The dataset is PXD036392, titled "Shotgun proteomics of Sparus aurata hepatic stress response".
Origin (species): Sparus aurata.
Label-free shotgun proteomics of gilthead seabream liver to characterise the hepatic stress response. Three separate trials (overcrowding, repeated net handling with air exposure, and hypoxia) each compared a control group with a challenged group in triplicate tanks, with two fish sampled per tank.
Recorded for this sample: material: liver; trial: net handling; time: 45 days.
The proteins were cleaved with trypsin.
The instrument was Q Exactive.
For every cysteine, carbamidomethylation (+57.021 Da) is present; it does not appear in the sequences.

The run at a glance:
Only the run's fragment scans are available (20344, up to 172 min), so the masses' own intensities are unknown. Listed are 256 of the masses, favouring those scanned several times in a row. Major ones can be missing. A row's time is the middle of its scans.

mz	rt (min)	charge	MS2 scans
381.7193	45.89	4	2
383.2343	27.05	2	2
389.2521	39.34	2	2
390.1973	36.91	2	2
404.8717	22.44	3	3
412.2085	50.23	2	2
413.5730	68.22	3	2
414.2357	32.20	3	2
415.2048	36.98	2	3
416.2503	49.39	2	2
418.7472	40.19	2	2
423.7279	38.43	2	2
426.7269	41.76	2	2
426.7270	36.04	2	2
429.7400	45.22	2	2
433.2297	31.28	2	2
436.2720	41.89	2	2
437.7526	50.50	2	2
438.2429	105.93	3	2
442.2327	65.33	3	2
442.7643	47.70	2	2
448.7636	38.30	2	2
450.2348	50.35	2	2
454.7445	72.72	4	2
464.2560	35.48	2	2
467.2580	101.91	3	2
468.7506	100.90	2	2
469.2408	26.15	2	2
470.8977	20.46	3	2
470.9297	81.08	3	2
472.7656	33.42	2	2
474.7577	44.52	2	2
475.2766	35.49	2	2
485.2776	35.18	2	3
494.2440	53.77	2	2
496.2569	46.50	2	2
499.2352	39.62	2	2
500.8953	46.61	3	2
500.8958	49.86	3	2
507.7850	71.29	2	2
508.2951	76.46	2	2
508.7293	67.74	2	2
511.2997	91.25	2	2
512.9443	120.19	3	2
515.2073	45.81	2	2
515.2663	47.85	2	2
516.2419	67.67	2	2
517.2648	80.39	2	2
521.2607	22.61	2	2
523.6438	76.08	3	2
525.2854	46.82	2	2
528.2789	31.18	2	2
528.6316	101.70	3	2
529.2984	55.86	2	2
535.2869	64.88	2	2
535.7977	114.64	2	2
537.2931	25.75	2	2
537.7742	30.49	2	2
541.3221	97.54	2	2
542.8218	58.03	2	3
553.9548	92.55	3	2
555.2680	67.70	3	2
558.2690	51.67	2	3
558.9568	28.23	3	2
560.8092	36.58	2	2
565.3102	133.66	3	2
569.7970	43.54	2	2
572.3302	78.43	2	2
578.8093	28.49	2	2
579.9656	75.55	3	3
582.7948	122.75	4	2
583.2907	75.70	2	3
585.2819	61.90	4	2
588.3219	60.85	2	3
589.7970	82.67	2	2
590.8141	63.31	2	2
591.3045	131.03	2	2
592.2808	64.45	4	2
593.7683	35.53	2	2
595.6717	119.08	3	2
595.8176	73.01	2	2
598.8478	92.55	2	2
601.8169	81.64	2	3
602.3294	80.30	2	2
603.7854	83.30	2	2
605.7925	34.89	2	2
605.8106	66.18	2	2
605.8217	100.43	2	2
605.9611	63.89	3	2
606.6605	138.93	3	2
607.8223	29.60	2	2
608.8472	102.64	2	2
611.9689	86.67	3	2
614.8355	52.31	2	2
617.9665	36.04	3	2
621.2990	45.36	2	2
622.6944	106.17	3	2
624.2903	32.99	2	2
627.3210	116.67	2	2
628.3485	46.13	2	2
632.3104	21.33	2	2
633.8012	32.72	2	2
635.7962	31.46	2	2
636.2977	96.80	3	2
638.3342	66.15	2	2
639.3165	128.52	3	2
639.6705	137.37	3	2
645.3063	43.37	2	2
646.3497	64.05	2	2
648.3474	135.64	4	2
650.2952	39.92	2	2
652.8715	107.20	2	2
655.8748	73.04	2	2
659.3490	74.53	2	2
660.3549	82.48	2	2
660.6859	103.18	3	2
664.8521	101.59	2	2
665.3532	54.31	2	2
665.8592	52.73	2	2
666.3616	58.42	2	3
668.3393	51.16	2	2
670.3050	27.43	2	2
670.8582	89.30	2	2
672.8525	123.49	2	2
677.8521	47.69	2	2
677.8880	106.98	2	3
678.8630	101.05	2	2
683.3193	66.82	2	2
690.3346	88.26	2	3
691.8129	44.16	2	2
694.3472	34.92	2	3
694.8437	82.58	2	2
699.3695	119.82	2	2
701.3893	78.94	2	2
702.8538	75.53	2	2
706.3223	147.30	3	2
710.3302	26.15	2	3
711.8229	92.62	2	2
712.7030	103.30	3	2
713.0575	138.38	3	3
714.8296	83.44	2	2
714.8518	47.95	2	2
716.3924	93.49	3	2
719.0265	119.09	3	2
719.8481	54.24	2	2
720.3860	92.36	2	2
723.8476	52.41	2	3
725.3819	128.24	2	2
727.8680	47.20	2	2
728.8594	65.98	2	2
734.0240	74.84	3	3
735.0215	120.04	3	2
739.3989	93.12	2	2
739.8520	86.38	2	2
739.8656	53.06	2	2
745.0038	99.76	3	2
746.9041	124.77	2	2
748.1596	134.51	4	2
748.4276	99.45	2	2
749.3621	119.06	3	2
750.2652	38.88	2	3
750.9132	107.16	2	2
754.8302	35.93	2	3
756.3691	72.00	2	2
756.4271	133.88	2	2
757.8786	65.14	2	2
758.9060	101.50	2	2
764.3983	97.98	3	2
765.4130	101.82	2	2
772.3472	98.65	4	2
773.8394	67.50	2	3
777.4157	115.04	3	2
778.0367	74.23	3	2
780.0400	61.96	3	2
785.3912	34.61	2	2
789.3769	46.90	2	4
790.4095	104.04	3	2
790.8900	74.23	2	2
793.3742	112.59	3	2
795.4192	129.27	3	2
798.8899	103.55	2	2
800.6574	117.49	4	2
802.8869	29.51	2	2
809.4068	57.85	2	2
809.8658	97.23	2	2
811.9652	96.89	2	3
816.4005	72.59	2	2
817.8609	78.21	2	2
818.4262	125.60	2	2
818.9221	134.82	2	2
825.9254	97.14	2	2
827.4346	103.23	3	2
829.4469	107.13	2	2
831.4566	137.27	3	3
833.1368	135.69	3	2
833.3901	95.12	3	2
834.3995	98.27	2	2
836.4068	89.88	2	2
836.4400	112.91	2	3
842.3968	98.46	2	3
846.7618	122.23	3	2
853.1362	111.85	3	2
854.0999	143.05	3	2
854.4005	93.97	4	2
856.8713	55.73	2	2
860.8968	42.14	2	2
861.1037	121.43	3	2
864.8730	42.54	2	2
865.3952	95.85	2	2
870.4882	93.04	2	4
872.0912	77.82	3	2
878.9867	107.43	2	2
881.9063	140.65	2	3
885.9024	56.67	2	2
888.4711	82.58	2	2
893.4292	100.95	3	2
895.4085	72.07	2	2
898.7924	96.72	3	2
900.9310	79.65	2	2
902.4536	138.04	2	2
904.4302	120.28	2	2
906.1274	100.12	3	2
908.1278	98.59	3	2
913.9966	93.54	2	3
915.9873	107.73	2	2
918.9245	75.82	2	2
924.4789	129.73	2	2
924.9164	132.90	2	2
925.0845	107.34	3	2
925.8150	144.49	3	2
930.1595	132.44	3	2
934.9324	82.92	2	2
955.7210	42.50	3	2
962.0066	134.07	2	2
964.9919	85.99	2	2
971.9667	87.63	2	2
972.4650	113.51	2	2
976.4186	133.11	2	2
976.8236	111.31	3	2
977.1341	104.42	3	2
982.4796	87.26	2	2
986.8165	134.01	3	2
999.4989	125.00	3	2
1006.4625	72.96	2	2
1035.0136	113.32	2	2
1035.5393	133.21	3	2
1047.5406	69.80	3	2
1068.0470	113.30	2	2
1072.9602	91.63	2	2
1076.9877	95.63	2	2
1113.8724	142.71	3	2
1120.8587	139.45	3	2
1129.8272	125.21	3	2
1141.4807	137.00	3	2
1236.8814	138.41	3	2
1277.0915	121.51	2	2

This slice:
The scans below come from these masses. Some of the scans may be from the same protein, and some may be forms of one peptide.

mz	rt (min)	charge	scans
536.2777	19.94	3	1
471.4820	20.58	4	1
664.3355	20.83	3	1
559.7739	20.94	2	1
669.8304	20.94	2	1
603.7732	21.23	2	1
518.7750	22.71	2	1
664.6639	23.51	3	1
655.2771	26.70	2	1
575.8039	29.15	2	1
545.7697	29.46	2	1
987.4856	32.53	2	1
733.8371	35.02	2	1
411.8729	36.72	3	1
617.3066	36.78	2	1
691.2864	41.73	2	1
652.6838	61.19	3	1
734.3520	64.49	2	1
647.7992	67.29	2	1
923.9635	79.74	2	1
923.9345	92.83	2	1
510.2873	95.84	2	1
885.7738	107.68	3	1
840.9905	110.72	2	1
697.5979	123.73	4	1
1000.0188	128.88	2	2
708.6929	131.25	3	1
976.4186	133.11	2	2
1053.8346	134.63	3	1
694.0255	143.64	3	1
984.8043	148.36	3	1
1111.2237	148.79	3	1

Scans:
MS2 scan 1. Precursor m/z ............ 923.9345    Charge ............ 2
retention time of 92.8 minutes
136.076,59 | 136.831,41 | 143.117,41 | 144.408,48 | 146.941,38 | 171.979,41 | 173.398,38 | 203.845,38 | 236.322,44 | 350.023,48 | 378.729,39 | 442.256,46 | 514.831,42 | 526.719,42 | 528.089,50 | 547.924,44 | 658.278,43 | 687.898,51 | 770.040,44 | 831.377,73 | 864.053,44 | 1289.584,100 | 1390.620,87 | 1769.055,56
ID: AVTGQTSEELSCVFYR (about even)
From: Proteasome assembly chaperone 1 (psmg1, A0A671TTW9), if the peptide is right
Fragment assignments:
y6	831.38
y10	1289.58
y11	1390.62
a2	143.12
Imm-Y	136.08

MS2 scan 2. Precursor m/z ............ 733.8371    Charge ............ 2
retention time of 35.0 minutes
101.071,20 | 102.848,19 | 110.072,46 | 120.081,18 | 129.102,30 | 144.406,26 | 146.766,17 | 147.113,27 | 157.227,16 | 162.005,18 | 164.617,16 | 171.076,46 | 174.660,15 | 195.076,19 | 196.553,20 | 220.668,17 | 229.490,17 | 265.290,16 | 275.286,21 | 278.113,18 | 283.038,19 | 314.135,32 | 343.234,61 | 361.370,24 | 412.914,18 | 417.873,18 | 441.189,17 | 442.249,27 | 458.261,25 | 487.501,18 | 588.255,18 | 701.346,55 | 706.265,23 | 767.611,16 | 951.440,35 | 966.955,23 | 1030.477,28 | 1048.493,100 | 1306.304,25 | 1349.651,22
ID: ETTSPSYGADDPVK (highly likely)
From: Secernin 3 (SCRN3, A0A671YHA2)
Fragment assignments:
y1	147.11
y3	343.23
y4	458.26
y7	701.35
y9	951.44
y10	1048.49
y1-18	129.10
y10-18	1030.48
b3-18	314.14

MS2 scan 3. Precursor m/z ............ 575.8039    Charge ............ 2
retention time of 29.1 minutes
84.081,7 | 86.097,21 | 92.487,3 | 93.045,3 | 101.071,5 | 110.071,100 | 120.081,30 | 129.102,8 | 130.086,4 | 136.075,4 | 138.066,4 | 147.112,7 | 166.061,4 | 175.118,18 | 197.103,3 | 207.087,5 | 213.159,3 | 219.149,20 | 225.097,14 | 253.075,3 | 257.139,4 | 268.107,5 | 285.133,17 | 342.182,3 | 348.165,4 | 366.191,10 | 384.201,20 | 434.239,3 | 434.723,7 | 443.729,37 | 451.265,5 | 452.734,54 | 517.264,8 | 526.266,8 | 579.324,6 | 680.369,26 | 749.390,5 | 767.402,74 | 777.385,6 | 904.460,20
ID: VFHSTQYIR (almost certain)
From: Phenylalanine-4-hydroxylase (PAH, A0A671WT04)
Fragment assignments:
y1	175.12
y3	451.27
y4	579.32
y5	680.37
y6	767.40
y7	904.46
y7(2+)	452.73
y8(2+)	526.27
b3	384.20
y3-17	434.24
y6-18	749.39
y7-18(2+)	443.73
y8-18(2+)	517.26
b3-18	366.19
a2	219.15
int(HS-28)	197.10
int(HS-18)	207.09
int(HS)	225.10
int(FH-28)	257.14
int(FH)	285.13
Imm-L/I	86.10
Imm-Q	101.07
Imm-H	110.07
Imm-F	120.08
Imm-Y	136.08

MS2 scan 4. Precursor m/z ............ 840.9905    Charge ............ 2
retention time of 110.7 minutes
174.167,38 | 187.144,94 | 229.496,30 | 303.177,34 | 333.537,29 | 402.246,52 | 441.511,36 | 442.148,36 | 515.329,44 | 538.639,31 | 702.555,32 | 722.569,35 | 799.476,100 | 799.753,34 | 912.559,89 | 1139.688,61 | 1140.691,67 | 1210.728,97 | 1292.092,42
ID: TLQQANLLNAVIVQR (almost certain)
From: NSFL1 cofactor p47 (NSFL1C, A0A671WXW5)
Fragment assignments:
y2	303.18
y3	402.25
y4	515.33
y7	799.48
y8	912.56
y10	1139.69
y11	1210.73
a2	187.14
y10 M+1	1140.69

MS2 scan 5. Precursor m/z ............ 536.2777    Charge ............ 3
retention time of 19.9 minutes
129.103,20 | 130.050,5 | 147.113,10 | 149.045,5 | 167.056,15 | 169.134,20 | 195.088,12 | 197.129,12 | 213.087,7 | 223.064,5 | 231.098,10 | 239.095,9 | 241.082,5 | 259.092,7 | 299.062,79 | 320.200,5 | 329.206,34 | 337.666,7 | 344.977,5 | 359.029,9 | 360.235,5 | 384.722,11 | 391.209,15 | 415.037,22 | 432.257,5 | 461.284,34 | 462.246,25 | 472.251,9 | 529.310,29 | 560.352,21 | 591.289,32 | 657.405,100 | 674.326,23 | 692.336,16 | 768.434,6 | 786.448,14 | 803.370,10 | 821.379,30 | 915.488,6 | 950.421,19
ID: HGPVAETEEPVTGRK (almost certain)
From: Phenylalanine-4-hydroxylase (PAH, A0A671WT04)
Fragment assignments:
y1	147.11
y3	360.24
y4	461.28
y5	560.35
y6	657.41
y6(2+)	329.21
y7	786.45
y8	915.49
b2	195.09
b4	391.21
b5	462.25
b6	591.29
b7	692.34
b8	821.38
b9	950.42
y1-18	129.10
y6-18(2+)	320.20
y7-18	768.43
y7-18(2+)	384.72
b7-18	674.33
b7-18(2+)	337.67
b8-18	803.37
int(PV-28)	169.13
int(PV)	197.13
int(ET-18)	213.09
int(ET)	231.10
int(EE-18)	241.08
int(EE)	259.09

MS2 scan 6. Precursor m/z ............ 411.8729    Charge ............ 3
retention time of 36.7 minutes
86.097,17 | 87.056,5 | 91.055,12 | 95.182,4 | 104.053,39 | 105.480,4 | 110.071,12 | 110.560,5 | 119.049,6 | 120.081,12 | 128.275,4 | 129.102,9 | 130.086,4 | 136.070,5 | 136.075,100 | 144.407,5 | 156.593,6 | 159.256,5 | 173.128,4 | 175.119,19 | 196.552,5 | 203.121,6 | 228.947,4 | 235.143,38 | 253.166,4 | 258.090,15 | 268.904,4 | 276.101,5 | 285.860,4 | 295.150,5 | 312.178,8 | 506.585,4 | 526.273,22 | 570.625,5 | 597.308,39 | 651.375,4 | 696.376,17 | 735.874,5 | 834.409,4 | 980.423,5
ID: YVGSMVADVHR (almost certain)
From: Fructose-1,6-bisphosphatase 1 (fbp1b, A0A671VE97)
Fragment assignments:
y1	175.12
y2	312.18
y2(2+)	156.59
y4	526.27
y5	597.31
y6	696.38
y2-17	295.15
a2	235.14
int(GSM-18)	258.09
int(GSM)	276.10
Imm-M	104.05
Imm-H	110.07
Imm-Y	136.08

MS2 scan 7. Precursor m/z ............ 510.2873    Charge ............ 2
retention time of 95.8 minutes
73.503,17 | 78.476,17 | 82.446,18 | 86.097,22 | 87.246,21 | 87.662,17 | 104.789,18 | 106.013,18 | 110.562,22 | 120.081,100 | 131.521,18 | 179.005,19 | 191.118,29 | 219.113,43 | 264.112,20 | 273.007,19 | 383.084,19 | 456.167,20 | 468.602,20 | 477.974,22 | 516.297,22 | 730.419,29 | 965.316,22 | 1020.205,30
ID: FAATIPRPF (more likely than not)
From: Phenylalanine-4-hydroxylase (PAH, A0A671WT04), if the peptide is right
Fragment assignments:
y4	516.30
y6	730.42
b2	219.11
a2	191.12
Imm-L/I	86.10
Imm-F	120.08

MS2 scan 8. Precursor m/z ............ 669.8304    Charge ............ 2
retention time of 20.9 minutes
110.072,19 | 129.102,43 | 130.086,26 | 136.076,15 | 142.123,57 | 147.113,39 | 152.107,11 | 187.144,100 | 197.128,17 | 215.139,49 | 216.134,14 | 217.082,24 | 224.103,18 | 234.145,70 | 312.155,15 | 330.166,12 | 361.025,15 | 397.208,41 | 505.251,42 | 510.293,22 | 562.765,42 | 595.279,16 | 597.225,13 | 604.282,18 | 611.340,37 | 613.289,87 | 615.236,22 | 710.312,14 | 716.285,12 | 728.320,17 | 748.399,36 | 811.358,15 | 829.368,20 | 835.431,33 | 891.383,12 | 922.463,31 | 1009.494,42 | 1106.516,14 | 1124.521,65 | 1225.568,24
ID: ITDSSSHTLYSK (almost certain)
From: Transmembrane p24 trafficking protein 10 (TMED10, A0A671V0H8)
Fragment assignments:
y1	147.11
y2	234.15
y3	397.21
y4	510.29
y5	611.34
y6	748.40
y7	835.43
y8	922.46
y9	1009.49
y9(2+)	505.25
y10	1124.52
y10(2+)	562.77
y11	1225.57
y11(2+)	613.29
b2	215.14
b3	330.17
b7	728.32
b8	829.37
y1-18	129.10
y1-17	130.09
y2-18	216.13
y10-18	1106.52
y11-18(2+)	604.28
b2-18	197.13
b3-18	312.16
b7-18	710.31
b8-18	811.36
a2	187.14
int(TD)	217.08
Imm-H	110.07
Imm-Y	136.08

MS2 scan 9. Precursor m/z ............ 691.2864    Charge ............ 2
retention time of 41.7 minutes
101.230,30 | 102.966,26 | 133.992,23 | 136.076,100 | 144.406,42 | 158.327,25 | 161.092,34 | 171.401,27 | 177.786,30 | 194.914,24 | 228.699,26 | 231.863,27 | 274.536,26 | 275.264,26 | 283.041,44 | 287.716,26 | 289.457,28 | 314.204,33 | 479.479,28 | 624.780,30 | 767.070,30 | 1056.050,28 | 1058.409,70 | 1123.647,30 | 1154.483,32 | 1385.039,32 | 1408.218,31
ID: SGSYRDGYDGYAA (about even)
From: Cold inducible RNA binding protein a (cirbpa, A0A671WTP3), if the peptide is right
Fragment assignments:
y2	161.09
b10	1058.41
Imm-Y	136.08

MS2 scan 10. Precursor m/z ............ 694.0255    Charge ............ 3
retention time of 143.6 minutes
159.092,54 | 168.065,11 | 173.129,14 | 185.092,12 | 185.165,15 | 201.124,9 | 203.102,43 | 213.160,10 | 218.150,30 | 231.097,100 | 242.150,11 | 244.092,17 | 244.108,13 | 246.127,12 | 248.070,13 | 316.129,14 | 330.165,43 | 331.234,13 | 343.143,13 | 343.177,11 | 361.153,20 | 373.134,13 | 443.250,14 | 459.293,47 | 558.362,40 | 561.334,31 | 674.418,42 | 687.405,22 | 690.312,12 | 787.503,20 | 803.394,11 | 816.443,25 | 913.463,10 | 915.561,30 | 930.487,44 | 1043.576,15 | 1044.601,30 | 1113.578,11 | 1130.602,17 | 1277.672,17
ID: TEVISCIFSLNEEVGALAK (almost certain)
From: Phenylalanine-4-hydroxylase (PAH, A0A671WT04)
Fragment assignments:
y2	218.15
y3	331.23
y5	459.29
y6	558.36
y7	687.41
y8	816.44
y9	930.49
y10	1043.58
y11	1130.60
y12	1277.67
b2	231.10
b3	330.17
b4	443.25
b6	690.31
b7	803.39
y2-17	201.12
y9-17	913.46
y11-17	1113.58
a2	203.10
int(VI-28)	185.17
int(VI)	213.16
int(GAL)	242.15
int(NE)	244.09
int(SC)	248.07
int(ISC-18)	343.14
int(ISC)	361.15
int(NEE)	373.13

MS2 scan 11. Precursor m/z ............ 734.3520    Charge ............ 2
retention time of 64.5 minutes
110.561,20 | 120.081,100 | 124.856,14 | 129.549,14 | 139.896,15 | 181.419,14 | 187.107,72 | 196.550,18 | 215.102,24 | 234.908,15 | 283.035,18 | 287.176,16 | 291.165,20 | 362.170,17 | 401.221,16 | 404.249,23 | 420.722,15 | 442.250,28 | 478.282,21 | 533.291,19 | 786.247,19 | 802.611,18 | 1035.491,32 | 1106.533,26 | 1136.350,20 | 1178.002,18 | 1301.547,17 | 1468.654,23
ID: DVFANGETTELSGK (highly likely)
From: Dehydrogenase/reductase (SDR family) member 1 (DHRS1, A0A671XF69)
Fragment assignments:
y3	291.17
y4	404.25
y5	533.29
y10	1035.49
y11	1106.53
b2	215.10
b3	362.17
a2	187.11
Imm-F	120.08

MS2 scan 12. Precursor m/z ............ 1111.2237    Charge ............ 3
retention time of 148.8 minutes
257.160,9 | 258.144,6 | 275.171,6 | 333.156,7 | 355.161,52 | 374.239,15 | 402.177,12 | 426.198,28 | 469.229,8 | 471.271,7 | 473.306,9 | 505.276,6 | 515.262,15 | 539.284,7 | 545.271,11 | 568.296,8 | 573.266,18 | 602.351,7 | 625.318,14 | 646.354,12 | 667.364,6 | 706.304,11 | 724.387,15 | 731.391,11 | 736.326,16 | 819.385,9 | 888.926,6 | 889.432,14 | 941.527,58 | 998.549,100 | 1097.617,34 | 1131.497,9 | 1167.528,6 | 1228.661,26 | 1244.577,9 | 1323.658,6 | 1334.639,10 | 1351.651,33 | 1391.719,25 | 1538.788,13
ID: GFQSILGGEYDALP(+15.99)EQAFYMVGPIEEVVQK as its M+1 isotope (highly likely)
From: ATP synthase subunit beta (ATP5F1B, A0A671YXY2)
Fragment assignments:
y2	275.17
y3	374.24
y4	473.31
y5	602.35
y6	731.39
y8	941.53
y8(2+)	471.27
y9	998.55
y10	1097.62
y11	1228.66
y12	1391.72
y13	1538.79
b3	333.16
b6	646.35
b9	889.43
b11	1167.53
b13	1351.65
y2-18	257.16
y2-17	258.14
b4-18	402.18
b5-18	515.26
a13	1323.66
int(PIEE)	469.23
int(PIEEV)	568.30
int(PIEEVV)	667.36

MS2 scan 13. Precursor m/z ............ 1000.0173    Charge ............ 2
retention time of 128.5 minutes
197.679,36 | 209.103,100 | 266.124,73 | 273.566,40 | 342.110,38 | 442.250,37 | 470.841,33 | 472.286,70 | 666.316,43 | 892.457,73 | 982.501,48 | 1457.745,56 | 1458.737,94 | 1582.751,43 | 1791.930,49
ID: AHGTGELTNLLNSICTAVK (about even)
From: Fructose-1,6-bisphosphatase 1 (fbp1b, A0A671VE97), if the peptide is right
Fragment assignments:
y8	892.46
b2	209.10
b3	266.12
b7	666.32

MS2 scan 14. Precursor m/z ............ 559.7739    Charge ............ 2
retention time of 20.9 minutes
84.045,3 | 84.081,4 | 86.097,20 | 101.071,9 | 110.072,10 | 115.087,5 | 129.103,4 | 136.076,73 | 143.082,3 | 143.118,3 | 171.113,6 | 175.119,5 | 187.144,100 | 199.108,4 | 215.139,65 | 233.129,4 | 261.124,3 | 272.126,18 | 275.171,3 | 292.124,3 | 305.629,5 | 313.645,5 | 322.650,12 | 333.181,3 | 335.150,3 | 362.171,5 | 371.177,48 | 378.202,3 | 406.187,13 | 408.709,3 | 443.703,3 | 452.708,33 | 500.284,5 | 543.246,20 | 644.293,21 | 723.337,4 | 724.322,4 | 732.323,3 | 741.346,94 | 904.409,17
ID: TLYPTHACR (almost certain)
From: Phenylalanine-4-hydroxylase (PAH, A0A671WT04)
Fragment assignments:
y1	175.12
y2	335.15
y3	406.19
y4	543.25
y4(2+)	272.13
y5	644.29
y5(2+)	322.65
y6	741.35
y6(2+)	371.18
y7	904.41
y7(2+)	452.71
b2	215.14
b3	378.20
y5-18(2+)	313.65
y6-18	723.34
y6-17	724.32
y6-18(2+)	362.17
y7-18(2+)	443.70
a2	187.14
int(PT-28)	171.11
int(PT)	199.11
int(YP-28)	233.13
int(YP)	261.12
Imm-L/I	86.10
Imm-H	110.07
Imm-Y	136.08

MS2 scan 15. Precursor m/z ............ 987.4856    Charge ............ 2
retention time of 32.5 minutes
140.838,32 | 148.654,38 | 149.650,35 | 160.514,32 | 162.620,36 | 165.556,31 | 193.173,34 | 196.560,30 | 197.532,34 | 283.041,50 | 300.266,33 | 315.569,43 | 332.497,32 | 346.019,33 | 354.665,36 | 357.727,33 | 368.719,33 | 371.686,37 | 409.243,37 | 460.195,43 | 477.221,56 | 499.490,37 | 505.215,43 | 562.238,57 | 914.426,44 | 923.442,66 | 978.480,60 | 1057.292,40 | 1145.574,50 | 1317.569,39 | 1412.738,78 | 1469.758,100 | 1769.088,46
ID: VN(-17.03)GNHGPVAETEEPVTGRK (less likely); or VNGN(-17.03)HGPVAETEEPVTGRK (less likely)
The doubt is over which residue is modified.
From: Phenylalanine-4-hydroxylase (PAH, A0A671WT04), if the peptide is right
Fragment assignments, assuming the first:
y10	1145.57
y13	1412.74
y14	1469.76
b5	505.22
b6	562.24
b13	1317.57
b18(2+)	914.43
a5	477.22
parent-18(2+)	978.48

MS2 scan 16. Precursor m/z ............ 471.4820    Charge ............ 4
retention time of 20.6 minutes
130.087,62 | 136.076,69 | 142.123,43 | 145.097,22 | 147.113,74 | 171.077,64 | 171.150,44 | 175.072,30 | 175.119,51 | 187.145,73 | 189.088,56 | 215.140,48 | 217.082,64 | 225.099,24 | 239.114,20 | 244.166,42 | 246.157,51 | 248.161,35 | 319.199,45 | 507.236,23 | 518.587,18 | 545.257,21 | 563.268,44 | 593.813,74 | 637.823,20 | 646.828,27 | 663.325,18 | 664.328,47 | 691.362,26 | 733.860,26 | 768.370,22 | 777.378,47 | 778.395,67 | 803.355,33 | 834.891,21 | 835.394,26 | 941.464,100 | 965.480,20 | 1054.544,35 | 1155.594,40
Against scan 8, this peptide measures about 544.25 Da heavier. Shared peaks include that scan's b2 and y1. Moved by the same mass, divided by the ion's charge: that scan's y2 to 778.40 (y7 here), y3 to 941.46 (y8 here), y4 to 1054.54 (y9 here), y5 to 1155.59 (y10 here), y9(2+) to 777.38 (y14(2+) here).
ID: ITDSSSHTLYSKEDATK (almost certain)
From: Transmembrane p24 trafficking protein 10 (TMED10, A0A671V0H8)
Fragment assignments:
y1	147.11
y2	248.16
y3	319.20
y5	563.27
y6	691.36
y7	778.40
y8	941.46
y9	1054.54
y10	1155.59
y11(2+)	646.83
y13(2+)	733.86
y14(2+)	777.38
y14(3+)	518.59
y15(2+)	834.89
b2	215.14
y1-17	130.09
y5-18	545.26
y11-18(2+)	637.82
y14-18(2+)	768.37
a2	187.15
int(SS)	175.07
int(TD-28)	189.09
int(TD)	217.08
int(SH)	225.10
int(HT)	239.11
Imm-Y	136.08
y15(2+) M+1	835.39

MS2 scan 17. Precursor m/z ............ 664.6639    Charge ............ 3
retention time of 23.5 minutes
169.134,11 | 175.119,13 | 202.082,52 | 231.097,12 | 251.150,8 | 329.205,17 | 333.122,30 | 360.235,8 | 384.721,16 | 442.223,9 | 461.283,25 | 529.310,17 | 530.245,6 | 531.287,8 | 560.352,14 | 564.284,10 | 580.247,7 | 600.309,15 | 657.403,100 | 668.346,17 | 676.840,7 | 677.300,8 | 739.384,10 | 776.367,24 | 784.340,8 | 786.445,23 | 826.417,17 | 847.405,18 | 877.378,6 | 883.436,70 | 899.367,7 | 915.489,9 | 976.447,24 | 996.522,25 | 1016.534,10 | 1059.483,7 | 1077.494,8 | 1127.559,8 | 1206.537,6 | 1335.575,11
Relative to scan 5, the neutral mass is about 385.16 Da heavier. Shared peaks include that scan's y3, y4, y5, y6, y6(2+), y7 and y8. Shifted by that mass: scan 5's b2 to 580.25 (b6 here), b4 to 776.37 (b8 here), b5 to 847.41 (b9 here), b6 to 976.45 (b10 here), b7 to 1077.49 (b11 here).
ID: VN(+0.98)GNHGPVAETEEPVTGRK (highly likely); or VNGN(+0.98)HGPVAETEEPVTGRK (less likely)
The doubt is over which residue is modified.
From: Phenylalanine-4-hydroxylase (PAH, A0A671WT04)
Fragment assignments, assuming the first:
y3	360.24
y4	461.28
y5	560.35
y6	657.40
y6(2+)	329.21
y7	786.45
y8	915.49
y9	1016.53
b6	580.25
b7	677.30
b8	776.37
b9	847.41
b10	976.45
b11	1077.49
b12	1206.54
b13	1335.58
y7-18(2+)	384.72
y10-18	1127.56
y10-18(2+)	564.28
b11-18	1059.48
b11-18(2+)	530.25
int(ET)	231.10

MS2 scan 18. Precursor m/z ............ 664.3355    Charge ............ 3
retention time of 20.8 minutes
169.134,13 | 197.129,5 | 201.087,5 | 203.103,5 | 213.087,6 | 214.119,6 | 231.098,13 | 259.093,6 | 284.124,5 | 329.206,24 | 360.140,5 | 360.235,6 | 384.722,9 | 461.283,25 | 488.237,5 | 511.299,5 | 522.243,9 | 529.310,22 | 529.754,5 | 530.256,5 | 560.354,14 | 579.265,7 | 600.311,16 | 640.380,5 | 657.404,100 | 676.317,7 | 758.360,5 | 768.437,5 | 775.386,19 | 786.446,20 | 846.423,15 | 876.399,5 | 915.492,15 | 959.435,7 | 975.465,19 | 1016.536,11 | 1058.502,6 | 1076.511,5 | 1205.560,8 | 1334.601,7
Compared with scan 17, the neutral mass is about 0.99 Da lighter. Recurring here: scan 17's y3, y4, y5, y6, y6(2+), y7, y8 and y9. Moved by the same mass: scan 17's b6 to 579.27, b7 to 676.32, b8 to 775.39, b9 to 846.42, b10 to 975.47.
ID: VNGNHGPVAETEEPVTGRK (almost certain)
From: Phenylalanine-4-hydroxylase (PAH, A0A671WT04)
Fragment assignments:
y3	360.24
y4	461.28
y5	560.35
y6	657.40
y6(2+)	329.21
y7	786.45
y8	915.49
y9	1016.54
b2	214.12
b5	522.24
b6	579.27
b7	676.32
b8	775.39
b9	846.42
b10	975.47
b10(2+)	488.24
b11	1076.51
b12	1205.56
b13	1334.60
y6-17	640.38
y7-18	768.44
y7-18(2+)	384.72
b8-17	758.36
b11-18	1058.50
b11-18(2+)	529.75
int(PV-28)	169.13
int(PV)	197.13
int(AE)	201.09
int(ET-28)	203.10
int(ET-18)	213.09
int(ET)	231.10
int(EE)	259.09
int(ETE)	360.14
int(PVTGR)	511.30
b11-18(2+) M+1	530.26

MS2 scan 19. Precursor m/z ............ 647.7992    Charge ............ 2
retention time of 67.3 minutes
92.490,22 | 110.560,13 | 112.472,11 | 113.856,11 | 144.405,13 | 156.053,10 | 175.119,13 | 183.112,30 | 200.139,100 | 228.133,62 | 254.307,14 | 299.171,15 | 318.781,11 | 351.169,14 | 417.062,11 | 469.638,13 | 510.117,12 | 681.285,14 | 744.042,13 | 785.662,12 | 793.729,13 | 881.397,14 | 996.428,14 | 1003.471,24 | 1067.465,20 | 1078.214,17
ID: NLADSINSEM(+15.99)GK (highly likely)
From: Phenylalanine-4-hydroxylase (PAH, A0A671WT04)
Fragment assignments:
y3	351.17
y6	681.29
y8	881.40
y9	996.43
y10	1067.47
b2	228.13
b3	299.17
y10-64	1003.47
a2	200.14

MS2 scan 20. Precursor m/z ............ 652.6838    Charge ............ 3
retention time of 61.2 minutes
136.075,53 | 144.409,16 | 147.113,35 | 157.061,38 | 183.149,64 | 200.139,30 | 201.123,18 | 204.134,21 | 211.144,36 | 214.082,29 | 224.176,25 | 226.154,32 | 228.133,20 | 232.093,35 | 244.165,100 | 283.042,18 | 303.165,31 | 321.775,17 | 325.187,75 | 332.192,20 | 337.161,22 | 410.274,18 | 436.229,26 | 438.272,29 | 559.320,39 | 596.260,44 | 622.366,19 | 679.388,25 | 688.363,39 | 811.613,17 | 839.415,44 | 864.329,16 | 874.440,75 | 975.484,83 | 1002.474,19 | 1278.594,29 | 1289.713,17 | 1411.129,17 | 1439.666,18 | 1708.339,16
ID: KLPINISSTYCGAHAVPK (highly likely)
From: Probable imidazolonepropionase (AMDHD1, A0A671WWB4)
Fragment assignments:
y1	147.11
y2	244.17
y6	622.37
y7	679.39
y8	839.42
y9	1002.47
b10(2+)	559.32
y2-18	226.15
b2-18	224.18
int(PIN)	325.19
int(GAHA)	337.16
int(LPIN)	438.27
Imm-Y	136.08
Probably co-isolated: SSGVTWENLQGK, charge 2, m/z 653.32; its peaks: y2 204.13, b3 232.09, y3 332.19, y6 688.36, y7 874.44, y8 975.48

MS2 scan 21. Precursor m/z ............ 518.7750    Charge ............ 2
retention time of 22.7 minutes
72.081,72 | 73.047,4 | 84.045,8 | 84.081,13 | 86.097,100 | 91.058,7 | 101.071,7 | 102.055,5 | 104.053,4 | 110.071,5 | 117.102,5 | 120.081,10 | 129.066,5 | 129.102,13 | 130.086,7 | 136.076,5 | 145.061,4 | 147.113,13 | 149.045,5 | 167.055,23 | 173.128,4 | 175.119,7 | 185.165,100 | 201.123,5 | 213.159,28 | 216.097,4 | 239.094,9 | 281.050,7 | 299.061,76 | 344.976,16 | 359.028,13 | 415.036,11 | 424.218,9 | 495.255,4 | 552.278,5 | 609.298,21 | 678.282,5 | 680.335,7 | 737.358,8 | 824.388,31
ID: VLSGAGGANYK (almost certain)
From: Elongation factor Tu (TUFM, A0A671VS84)
Fragment assignments:
y1	147.11
y3	424.22
y4	495.26
y5	552.28
y6	609.30
y7	680.34
y8	737.36
y9	824.39
b2	213.16
y1-18	129.10
y1-17	130.09
a2	185.17
int(GA-28)	101.07
int(GA)	129.07
int(SG)	145.06
int(LS-28)	173.13
int(LS)	201.12
int(SGA)	216.10
Imm-V	72.08
Imm-K-17	84.08
Imm-L/I	86.10
Imm-Y	136.08

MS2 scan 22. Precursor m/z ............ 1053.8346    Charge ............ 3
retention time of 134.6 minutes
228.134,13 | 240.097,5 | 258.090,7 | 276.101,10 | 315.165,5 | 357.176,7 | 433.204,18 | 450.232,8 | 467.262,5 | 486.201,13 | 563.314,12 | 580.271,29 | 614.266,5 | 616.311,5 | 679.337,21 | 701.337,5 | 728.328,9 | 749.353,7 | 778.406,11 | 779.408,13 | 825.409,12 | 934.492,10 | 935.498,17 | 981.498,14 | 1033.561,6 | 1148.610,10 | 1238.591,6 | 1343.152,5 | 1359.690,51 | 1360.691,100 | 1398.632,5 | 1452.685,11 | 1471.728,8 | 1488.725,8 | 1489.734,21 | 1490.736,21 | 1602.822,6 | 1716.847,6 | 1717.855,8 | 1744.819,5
ID: QQMSAGSLRVDNIDVFCEQGVFDLSSTR (highly likely)
From: Probable imidazolonepropionase (AMDHD1, A0A671WWB4)
Fragment assignments:
y4	450.23
y5	563.31
y7	825.41
y9	981.50
y11	1238.59
y12	1398.63
y24(2+)	1343.15
y4-17	433.20
b2-17	240.10
b14-18(2+)	749.35
b16-17	1744.82
Probably co-isolated: GMSLNLEPDNVGVVVFGNDK, charge 2, m/z 1052.52; its peaks: b3 276.10, y5 580.27, b6 616.31, y6 679.34, y7 778.41, y9 934.49, y10 1033.56, y13 1359.69, y14 1488.73

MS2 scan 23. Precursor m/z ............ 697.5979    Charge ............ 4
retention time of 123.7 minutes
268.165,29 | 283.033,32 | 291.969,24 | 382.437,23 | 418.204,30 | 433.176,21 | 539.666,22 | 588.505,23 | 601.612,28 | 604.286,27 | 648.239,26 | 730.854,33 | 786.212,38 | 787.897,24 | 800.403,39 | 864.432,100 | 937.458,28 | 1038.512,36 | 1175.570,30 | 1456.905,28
ID: VIDATGMCVLPGLVDAHTHPVWAGDR (highly likely)
From: Probable imidazolonepropionase (AMDHD1, A0A671WWB4)
Fragment assignments:
y4	418.20
y5	604.29
y7	800.40
y8	937.46
y9	1038.51
y10	1175.57
y13(2+)	730.85
y16(2+)	864.43
int(LPG)	268.17

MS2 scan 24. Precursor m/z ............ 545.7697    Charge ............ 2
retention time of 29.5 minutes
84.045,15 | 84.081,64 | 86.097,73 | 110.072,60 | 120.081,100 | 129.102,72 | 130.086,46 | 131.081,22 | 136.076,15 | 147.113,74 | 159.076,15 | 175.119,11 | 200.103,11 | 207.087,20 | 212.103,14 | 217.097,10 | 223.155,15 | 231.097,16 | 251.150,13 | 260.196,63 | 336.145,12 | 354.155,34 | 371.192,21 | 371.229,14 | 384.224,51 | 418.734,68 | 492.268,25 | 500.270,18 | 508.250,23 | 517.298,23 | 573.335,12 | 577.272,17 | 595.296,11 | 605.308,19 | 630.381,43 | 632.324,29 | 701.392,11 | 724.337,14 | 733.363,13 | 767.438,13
ID: GTAQQMDLAR (highly likely)
From: Far upstream element-binding protein 3-like (LOC115581238, A0A671TP45)
Fragment assignments:
y1	175.12
y5	605.31
y6	733.36
b2	159.08
y9-18(2+)	508.25
b3-18	212.10
a2	131.08
Imm-Q-17	84.05
Imm-L/I	86.10

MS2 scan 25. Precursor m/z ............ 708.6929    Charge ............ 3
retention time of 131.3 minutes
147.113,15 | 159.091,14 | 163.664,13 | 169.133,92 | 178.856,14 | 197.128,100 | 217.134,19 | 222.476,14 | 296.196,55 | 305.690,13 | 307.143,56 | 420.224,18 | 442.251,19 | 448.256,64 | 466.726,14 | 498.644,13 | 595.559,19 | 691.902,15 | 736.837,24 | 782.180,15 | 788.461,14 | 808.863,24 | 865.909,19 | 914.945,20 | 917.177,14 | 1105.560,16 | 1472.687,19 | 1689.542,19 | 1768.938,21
ID: VPVVLGSPDDVQEYLAICK + a sodium ion in place of a proton (+21.982 Da) (site open) (about even)
From: Fructose-1,6-bisphosphatase 1 (fbp1b, A0A671VE97), if the peptide is right
Fragment assignments:
y1	147.11
y2	307.14
y3	420.22
y12(2+)	736.84
y14(2+)	808.86
y16(2+)	914.95
b2	197.13
b3	296.20
y9-18	1105.56
a2	169.13

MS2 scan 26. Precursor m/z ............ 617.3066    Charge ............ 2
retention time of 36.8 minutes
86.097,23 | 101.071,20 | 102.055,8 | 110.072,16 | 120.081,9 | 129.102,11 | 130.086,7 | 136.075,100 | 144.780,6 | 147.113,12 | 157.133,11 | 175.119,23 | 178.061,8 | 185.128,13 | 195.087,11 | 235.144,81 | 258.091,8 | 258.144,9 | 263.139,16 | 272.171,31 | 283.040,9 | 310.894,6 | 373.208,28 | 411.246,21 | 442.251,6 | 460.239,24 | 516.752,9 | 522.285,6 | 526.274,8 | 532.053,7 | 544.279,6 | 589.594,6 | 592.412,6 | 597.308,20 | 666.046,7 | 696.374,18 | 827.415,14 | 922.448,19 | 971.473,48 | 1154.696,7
The same neutral mass as scan 6, in a different charge state and at about the same time. Shared peaks include scan 6's y1, y4, y5 and y6.
ID: YVGSMVADVHR (almost certain)
From: Fructose-1,6-bisphosphatase 1 (fbp1b, A0A671VE97)
Fragment assignments:
y1	175.12
y3	411.25
y4	526.27
y5	597.31
y6	696.37
y7	827.42
y9	971.47
b2	263.14
b9	922.45
a2	235.14
Imm-H	110.07
Imm-Y	136.08

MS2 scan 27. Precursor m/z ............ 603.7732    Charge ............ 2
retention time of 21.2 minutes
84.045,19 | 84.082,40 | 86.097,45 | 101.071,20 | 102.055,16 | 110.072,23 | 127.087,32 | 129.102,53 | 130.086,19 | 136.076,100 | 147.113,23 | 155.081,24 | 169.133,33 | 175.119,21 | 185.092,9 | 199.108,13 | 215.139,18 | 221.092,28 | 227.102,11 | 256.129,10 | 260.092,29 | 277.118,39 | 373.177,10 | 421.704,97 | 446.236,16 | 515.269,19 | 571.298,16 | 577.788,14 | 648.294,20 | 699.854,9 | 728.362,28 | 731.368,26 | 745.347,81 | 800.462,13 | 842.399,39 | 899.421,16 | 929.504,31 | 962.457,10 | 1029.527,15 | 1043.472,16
ID: YGSGPPSDAAER (almost certain)
From: Interferon-induced GTP-binding protein Mx (Mx1, D9I8B4)
Fragment assignments:
y1	175.12
y4	446.24
y6	648.29
y7	745.35
y7(2+)	373.18
y8	842.40
y8(2+)	421.70
y9	899.42
y11	1043.47
b2	221.09
int(GP-28)	127.09
int(GP)	155.08
int(PS)	185.09
Imm-E-18	84.05
Imm-E	102.06
Imm-Y	136.08

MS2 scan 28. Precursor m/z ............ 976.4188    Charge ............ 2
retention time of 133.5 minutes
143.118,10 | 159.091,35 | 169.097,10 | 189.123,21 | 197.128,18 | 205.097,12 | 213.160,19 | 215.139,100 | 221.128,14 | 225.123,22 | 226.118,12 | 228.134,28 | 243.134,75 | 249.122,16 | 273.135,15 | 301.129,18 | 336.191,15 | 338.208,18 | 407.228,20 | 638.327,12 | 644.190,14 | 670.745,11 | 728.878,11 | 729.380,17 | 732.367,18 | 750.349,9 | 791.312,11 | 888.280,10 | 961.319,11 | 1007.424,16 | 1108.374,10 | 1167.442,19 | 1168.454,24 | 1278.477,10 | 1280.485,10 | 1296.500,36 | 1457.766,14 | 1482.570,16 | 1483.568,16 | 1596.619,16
ID: ELLNWECCDHASTFGL (almost certain)
From: Nucleoside diphosphate kinase (NME4, A0A671W9T0)
Fragment assignments:
y2	189.12
y3	336.19
y7	732.37
y9	1007.42
y11	1296.50
y12	1482.57
y13	1596.62
b2	243.13
y11-18	1278.48
b2-18	225.12
b3-18	338.21
b5-18	638.33
a2	215.14
int(FG)	205.10
int(TF-28)	221.13
int(LN)	228.13
int(TF)	249.12
int(NW-28)	273.14
int(NW)	301.13
Imm-W	159.09
y12 M+1	1483.57

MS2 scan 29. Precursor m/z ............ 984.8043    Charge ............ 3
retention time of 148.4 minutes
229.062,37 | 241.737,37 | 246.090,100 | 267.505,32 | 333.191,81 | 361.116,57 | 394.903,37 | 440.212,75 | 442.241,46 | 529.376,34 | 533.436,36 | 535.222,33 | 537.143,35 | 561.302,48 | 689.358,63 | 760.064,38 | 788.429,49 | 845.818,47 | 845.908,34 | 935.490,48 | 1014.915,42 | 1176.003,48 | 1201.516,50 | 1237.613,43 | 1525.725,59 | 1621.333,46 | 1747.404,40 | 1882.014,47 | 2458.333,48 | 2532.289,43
ID: NMDPLNDNVTSLLSNSSSQFVQDLWK (highly likely)
From: Myosin, heavy chain 11a, smooth muscle (MYH11, A0A671WGG3)
Fragment assignments:
y2	333.19
y4	561.30
y5	689.36
y6	788.43
y7	935.49
y10	1237.61
y13	1525.73
b2	246.09
b3	361.12
b11	1201.52
b2-17	229.06
int(DPLN)	440.21

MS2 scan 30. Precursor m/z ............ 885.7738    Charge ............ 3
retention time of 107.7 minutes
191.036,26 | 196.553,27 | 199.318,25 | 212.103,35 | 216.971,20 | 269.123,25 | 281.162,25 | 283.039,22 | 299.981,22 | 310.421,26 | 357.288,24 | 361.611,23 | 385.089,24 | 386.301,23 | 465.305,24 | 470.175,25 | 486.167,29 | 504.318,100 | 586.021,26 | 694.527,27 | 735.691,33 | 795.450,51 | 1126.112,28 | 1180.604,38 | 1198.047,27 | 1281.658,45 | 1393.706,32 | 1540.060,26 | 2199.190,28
ID: ATPNGYTLDEAIQTGVDNPGHPFIK (about even)
From: Creatine kinase U-type, mitochondrial (CKMT1A, A0A671XXI4), if the peptide is right
Fragment assignments:
y4	504.32
y7	795.45
y11	1180.60
y12	1281.66
int(PNG)	269.12

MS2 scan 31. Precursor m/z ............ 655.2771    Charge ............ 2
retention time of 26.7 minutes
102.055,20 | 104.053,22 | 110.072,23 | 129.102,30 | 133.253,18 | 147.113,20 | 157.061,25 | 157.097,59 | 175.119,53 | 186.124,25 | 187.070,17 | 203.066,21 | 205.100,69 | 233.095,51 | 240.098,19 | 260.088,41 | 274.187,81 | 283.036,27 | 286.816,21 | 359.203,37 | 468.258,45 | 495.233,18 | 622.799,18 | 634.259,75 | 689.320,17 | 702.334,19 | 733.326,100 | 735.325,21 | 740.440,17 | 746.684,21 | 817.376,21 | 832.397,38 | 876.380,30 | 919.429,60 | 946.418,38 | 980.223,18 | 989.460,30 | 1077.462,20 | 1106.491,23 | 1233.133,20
ID: TMMEQNGEDVR (almost certain)
From: Apolipoprotein Eb (apoeb, A0A2R2UKZ3)
Fragment assignments:
y1	175.12
y2	274.19
y6	689.32
y7	817.38
y8	946.42
y9	1077.46
b2	233.10
a2	205.10
Imm-E	102.06
Imm-M	104.05

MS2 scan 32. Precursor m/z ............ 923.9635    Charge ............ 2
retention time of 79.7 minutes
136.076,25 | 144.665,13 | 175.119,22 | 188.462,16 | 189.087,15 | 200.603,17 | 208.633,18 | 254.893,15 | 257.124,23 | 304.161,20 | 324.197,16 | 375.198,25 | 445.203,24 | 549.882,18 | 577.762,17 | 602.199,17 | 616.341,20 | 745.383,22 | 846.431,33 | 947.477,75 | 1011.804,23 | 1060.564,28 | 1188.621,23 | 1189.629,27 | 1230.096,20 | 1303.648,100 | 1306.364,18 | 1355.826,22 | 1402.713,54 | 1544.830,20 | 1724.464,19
ID: STQQVDQLTTELQAER (almost certain)
From: Myosin, heavy chain 11a, smooth muscle (MYH11, A0A671WGG3)
Fragment assignments:
y1	175.12
y2	304.16
y3	375.20
y5	616.34
y6	745.38
y7	846.43
y8	947.48
y9	1060.56
y10	1188.62
y11	1303.65
y12	1402.71
b2	189.09
b4	445.20
int(QQ)	257.12
y10 M+1	1189.63

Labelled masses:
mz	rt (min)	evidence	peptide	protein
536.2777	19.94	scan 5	HGPVAETEEPVTGRK	PAH
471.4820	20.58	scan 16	ITDSSSHTLYSKEDATK	TMED10
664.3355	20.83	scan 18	VNGNHGPVAETEEPVTGRK	PAH
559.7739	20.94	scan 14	TLYPTHACR	PAH
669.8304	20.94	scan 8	ITDSSSHTLYSK	TMED10
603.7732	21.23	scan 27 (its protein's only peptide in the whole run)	YGSGPPSDAAER	Mx1 (rests on one peptide)
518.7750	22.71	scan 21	VLSGAGGANYK	TUFM
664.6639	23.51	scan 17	VN(+0.98)GNHGPVAETEEPVTGRK (site uncertain)	PAH
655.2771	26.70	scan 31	TMMEQNGEDVR	apoeb
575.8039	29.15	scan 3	VFHSTQYIR	PAH
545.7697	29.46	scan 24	GTAQQMDLAR	Far upstream element-binding protein 3-like (A0A671TP45)
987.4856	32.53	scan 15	VN(-17.03)GNHGPVAETEEPVTGRK (only a guess)	PAH, if the peptide is right
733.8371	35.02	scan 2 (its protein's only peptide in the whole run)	ETTSPSYGADDPVK	SCRN3 (rests on one peptide)
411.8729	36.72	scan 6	YVGSMVADVHR	fbp1b
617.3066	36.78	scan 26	YVGSMVADVHR	fbp1b
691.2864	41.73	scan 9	SGSYRDGYDGYAA (uncertain)	cirbpa, if the peptide is right
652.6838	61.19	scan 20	KLPINISSTYCGAHAVPK	AMDHD1
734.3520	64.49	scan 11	DVFANGETTELSGK	DHRS1
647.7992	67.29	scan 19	NLADSINSEM(+15.99)GK	PAH
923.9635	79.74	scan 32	STQQVDQLTTELQAER	MYH11
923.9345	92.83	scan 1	AVTGQTSEELSCVFYR (uncertain)	psmg1, if the peptide is right
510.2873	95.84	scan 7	FAATIPRPF (uncertain)	PAH, if the peptide is right
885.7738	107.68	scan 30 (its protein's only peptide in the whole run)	ATPNGYTLDEAIQTGVDNPGHPFIK (uncertain)	CKMT1A, if the peptide is right (rests on one peptide)
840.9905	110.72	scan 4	TLQQANLLNAVIVQR	NSFL1C
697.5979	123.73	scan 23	VIDATGMCVLPGLVDAHTHPVWAGDR	AMDHD1
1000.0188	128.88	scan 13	AHGTGELTNLLNSICTAVK (uncertain)	fbp1b, if the peptide is right
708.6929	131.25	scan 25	VPVVLGSPDDVQEYLAICK, carrying a sodium ion in place of a proton (+21.982 Da) at an undetermined site (only a guess)	fbp1b, if the peptide is right
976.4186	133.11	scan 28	ELLNWECCDHASTFGL	NME4
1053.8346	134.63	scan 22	QQMSAGSLRVDNIDVFCEQGVFDLSSTR	AMDHD1
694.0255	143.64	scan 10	TEVISCIFSLNEEVGALAK	PAH
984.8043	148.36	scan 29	NMDPLNDNVTSLLSNSSSQFVQDLWK	MYH11
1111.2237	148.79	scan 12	GFQSILGGEYDALP(+15.99)EQAFYMVGPIEEVVQK as its M+1 isotope	ATP5F1B

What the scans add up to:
- Scans 3, 5, 10, 14, 17, 18 and 19: 6 peptides of Phenylalanine-4-hydroxylase (PAH, A0A671WT04). These scans cover residues 8-26, 41-59, 205-213, 271-279 and 441-452 of its 467 residues. Scans 7 and 15 may belong here too.
- Scans 8 and 16: 2 peptides of Transmembrane p24 trafficking protein 10 (TMED10, A0A671V0H8). These scans cover residues 56-72 of its 202 residues.
- Scans 20, 22 and 23: 3 peptides of Probable imidazolonepropionase (AMDHD1, A0A671WWB4). These scans cover residues 71-96, 179-196 and 217-244 of its 432 residues.
- Scans 29 and 32: 2 peptides of Myosin, heavy chain 11a, smooth muscle (MYH11, A0A671WGG3). These scans cover residues 602-627 and 1769-1784 of its 1943 residues.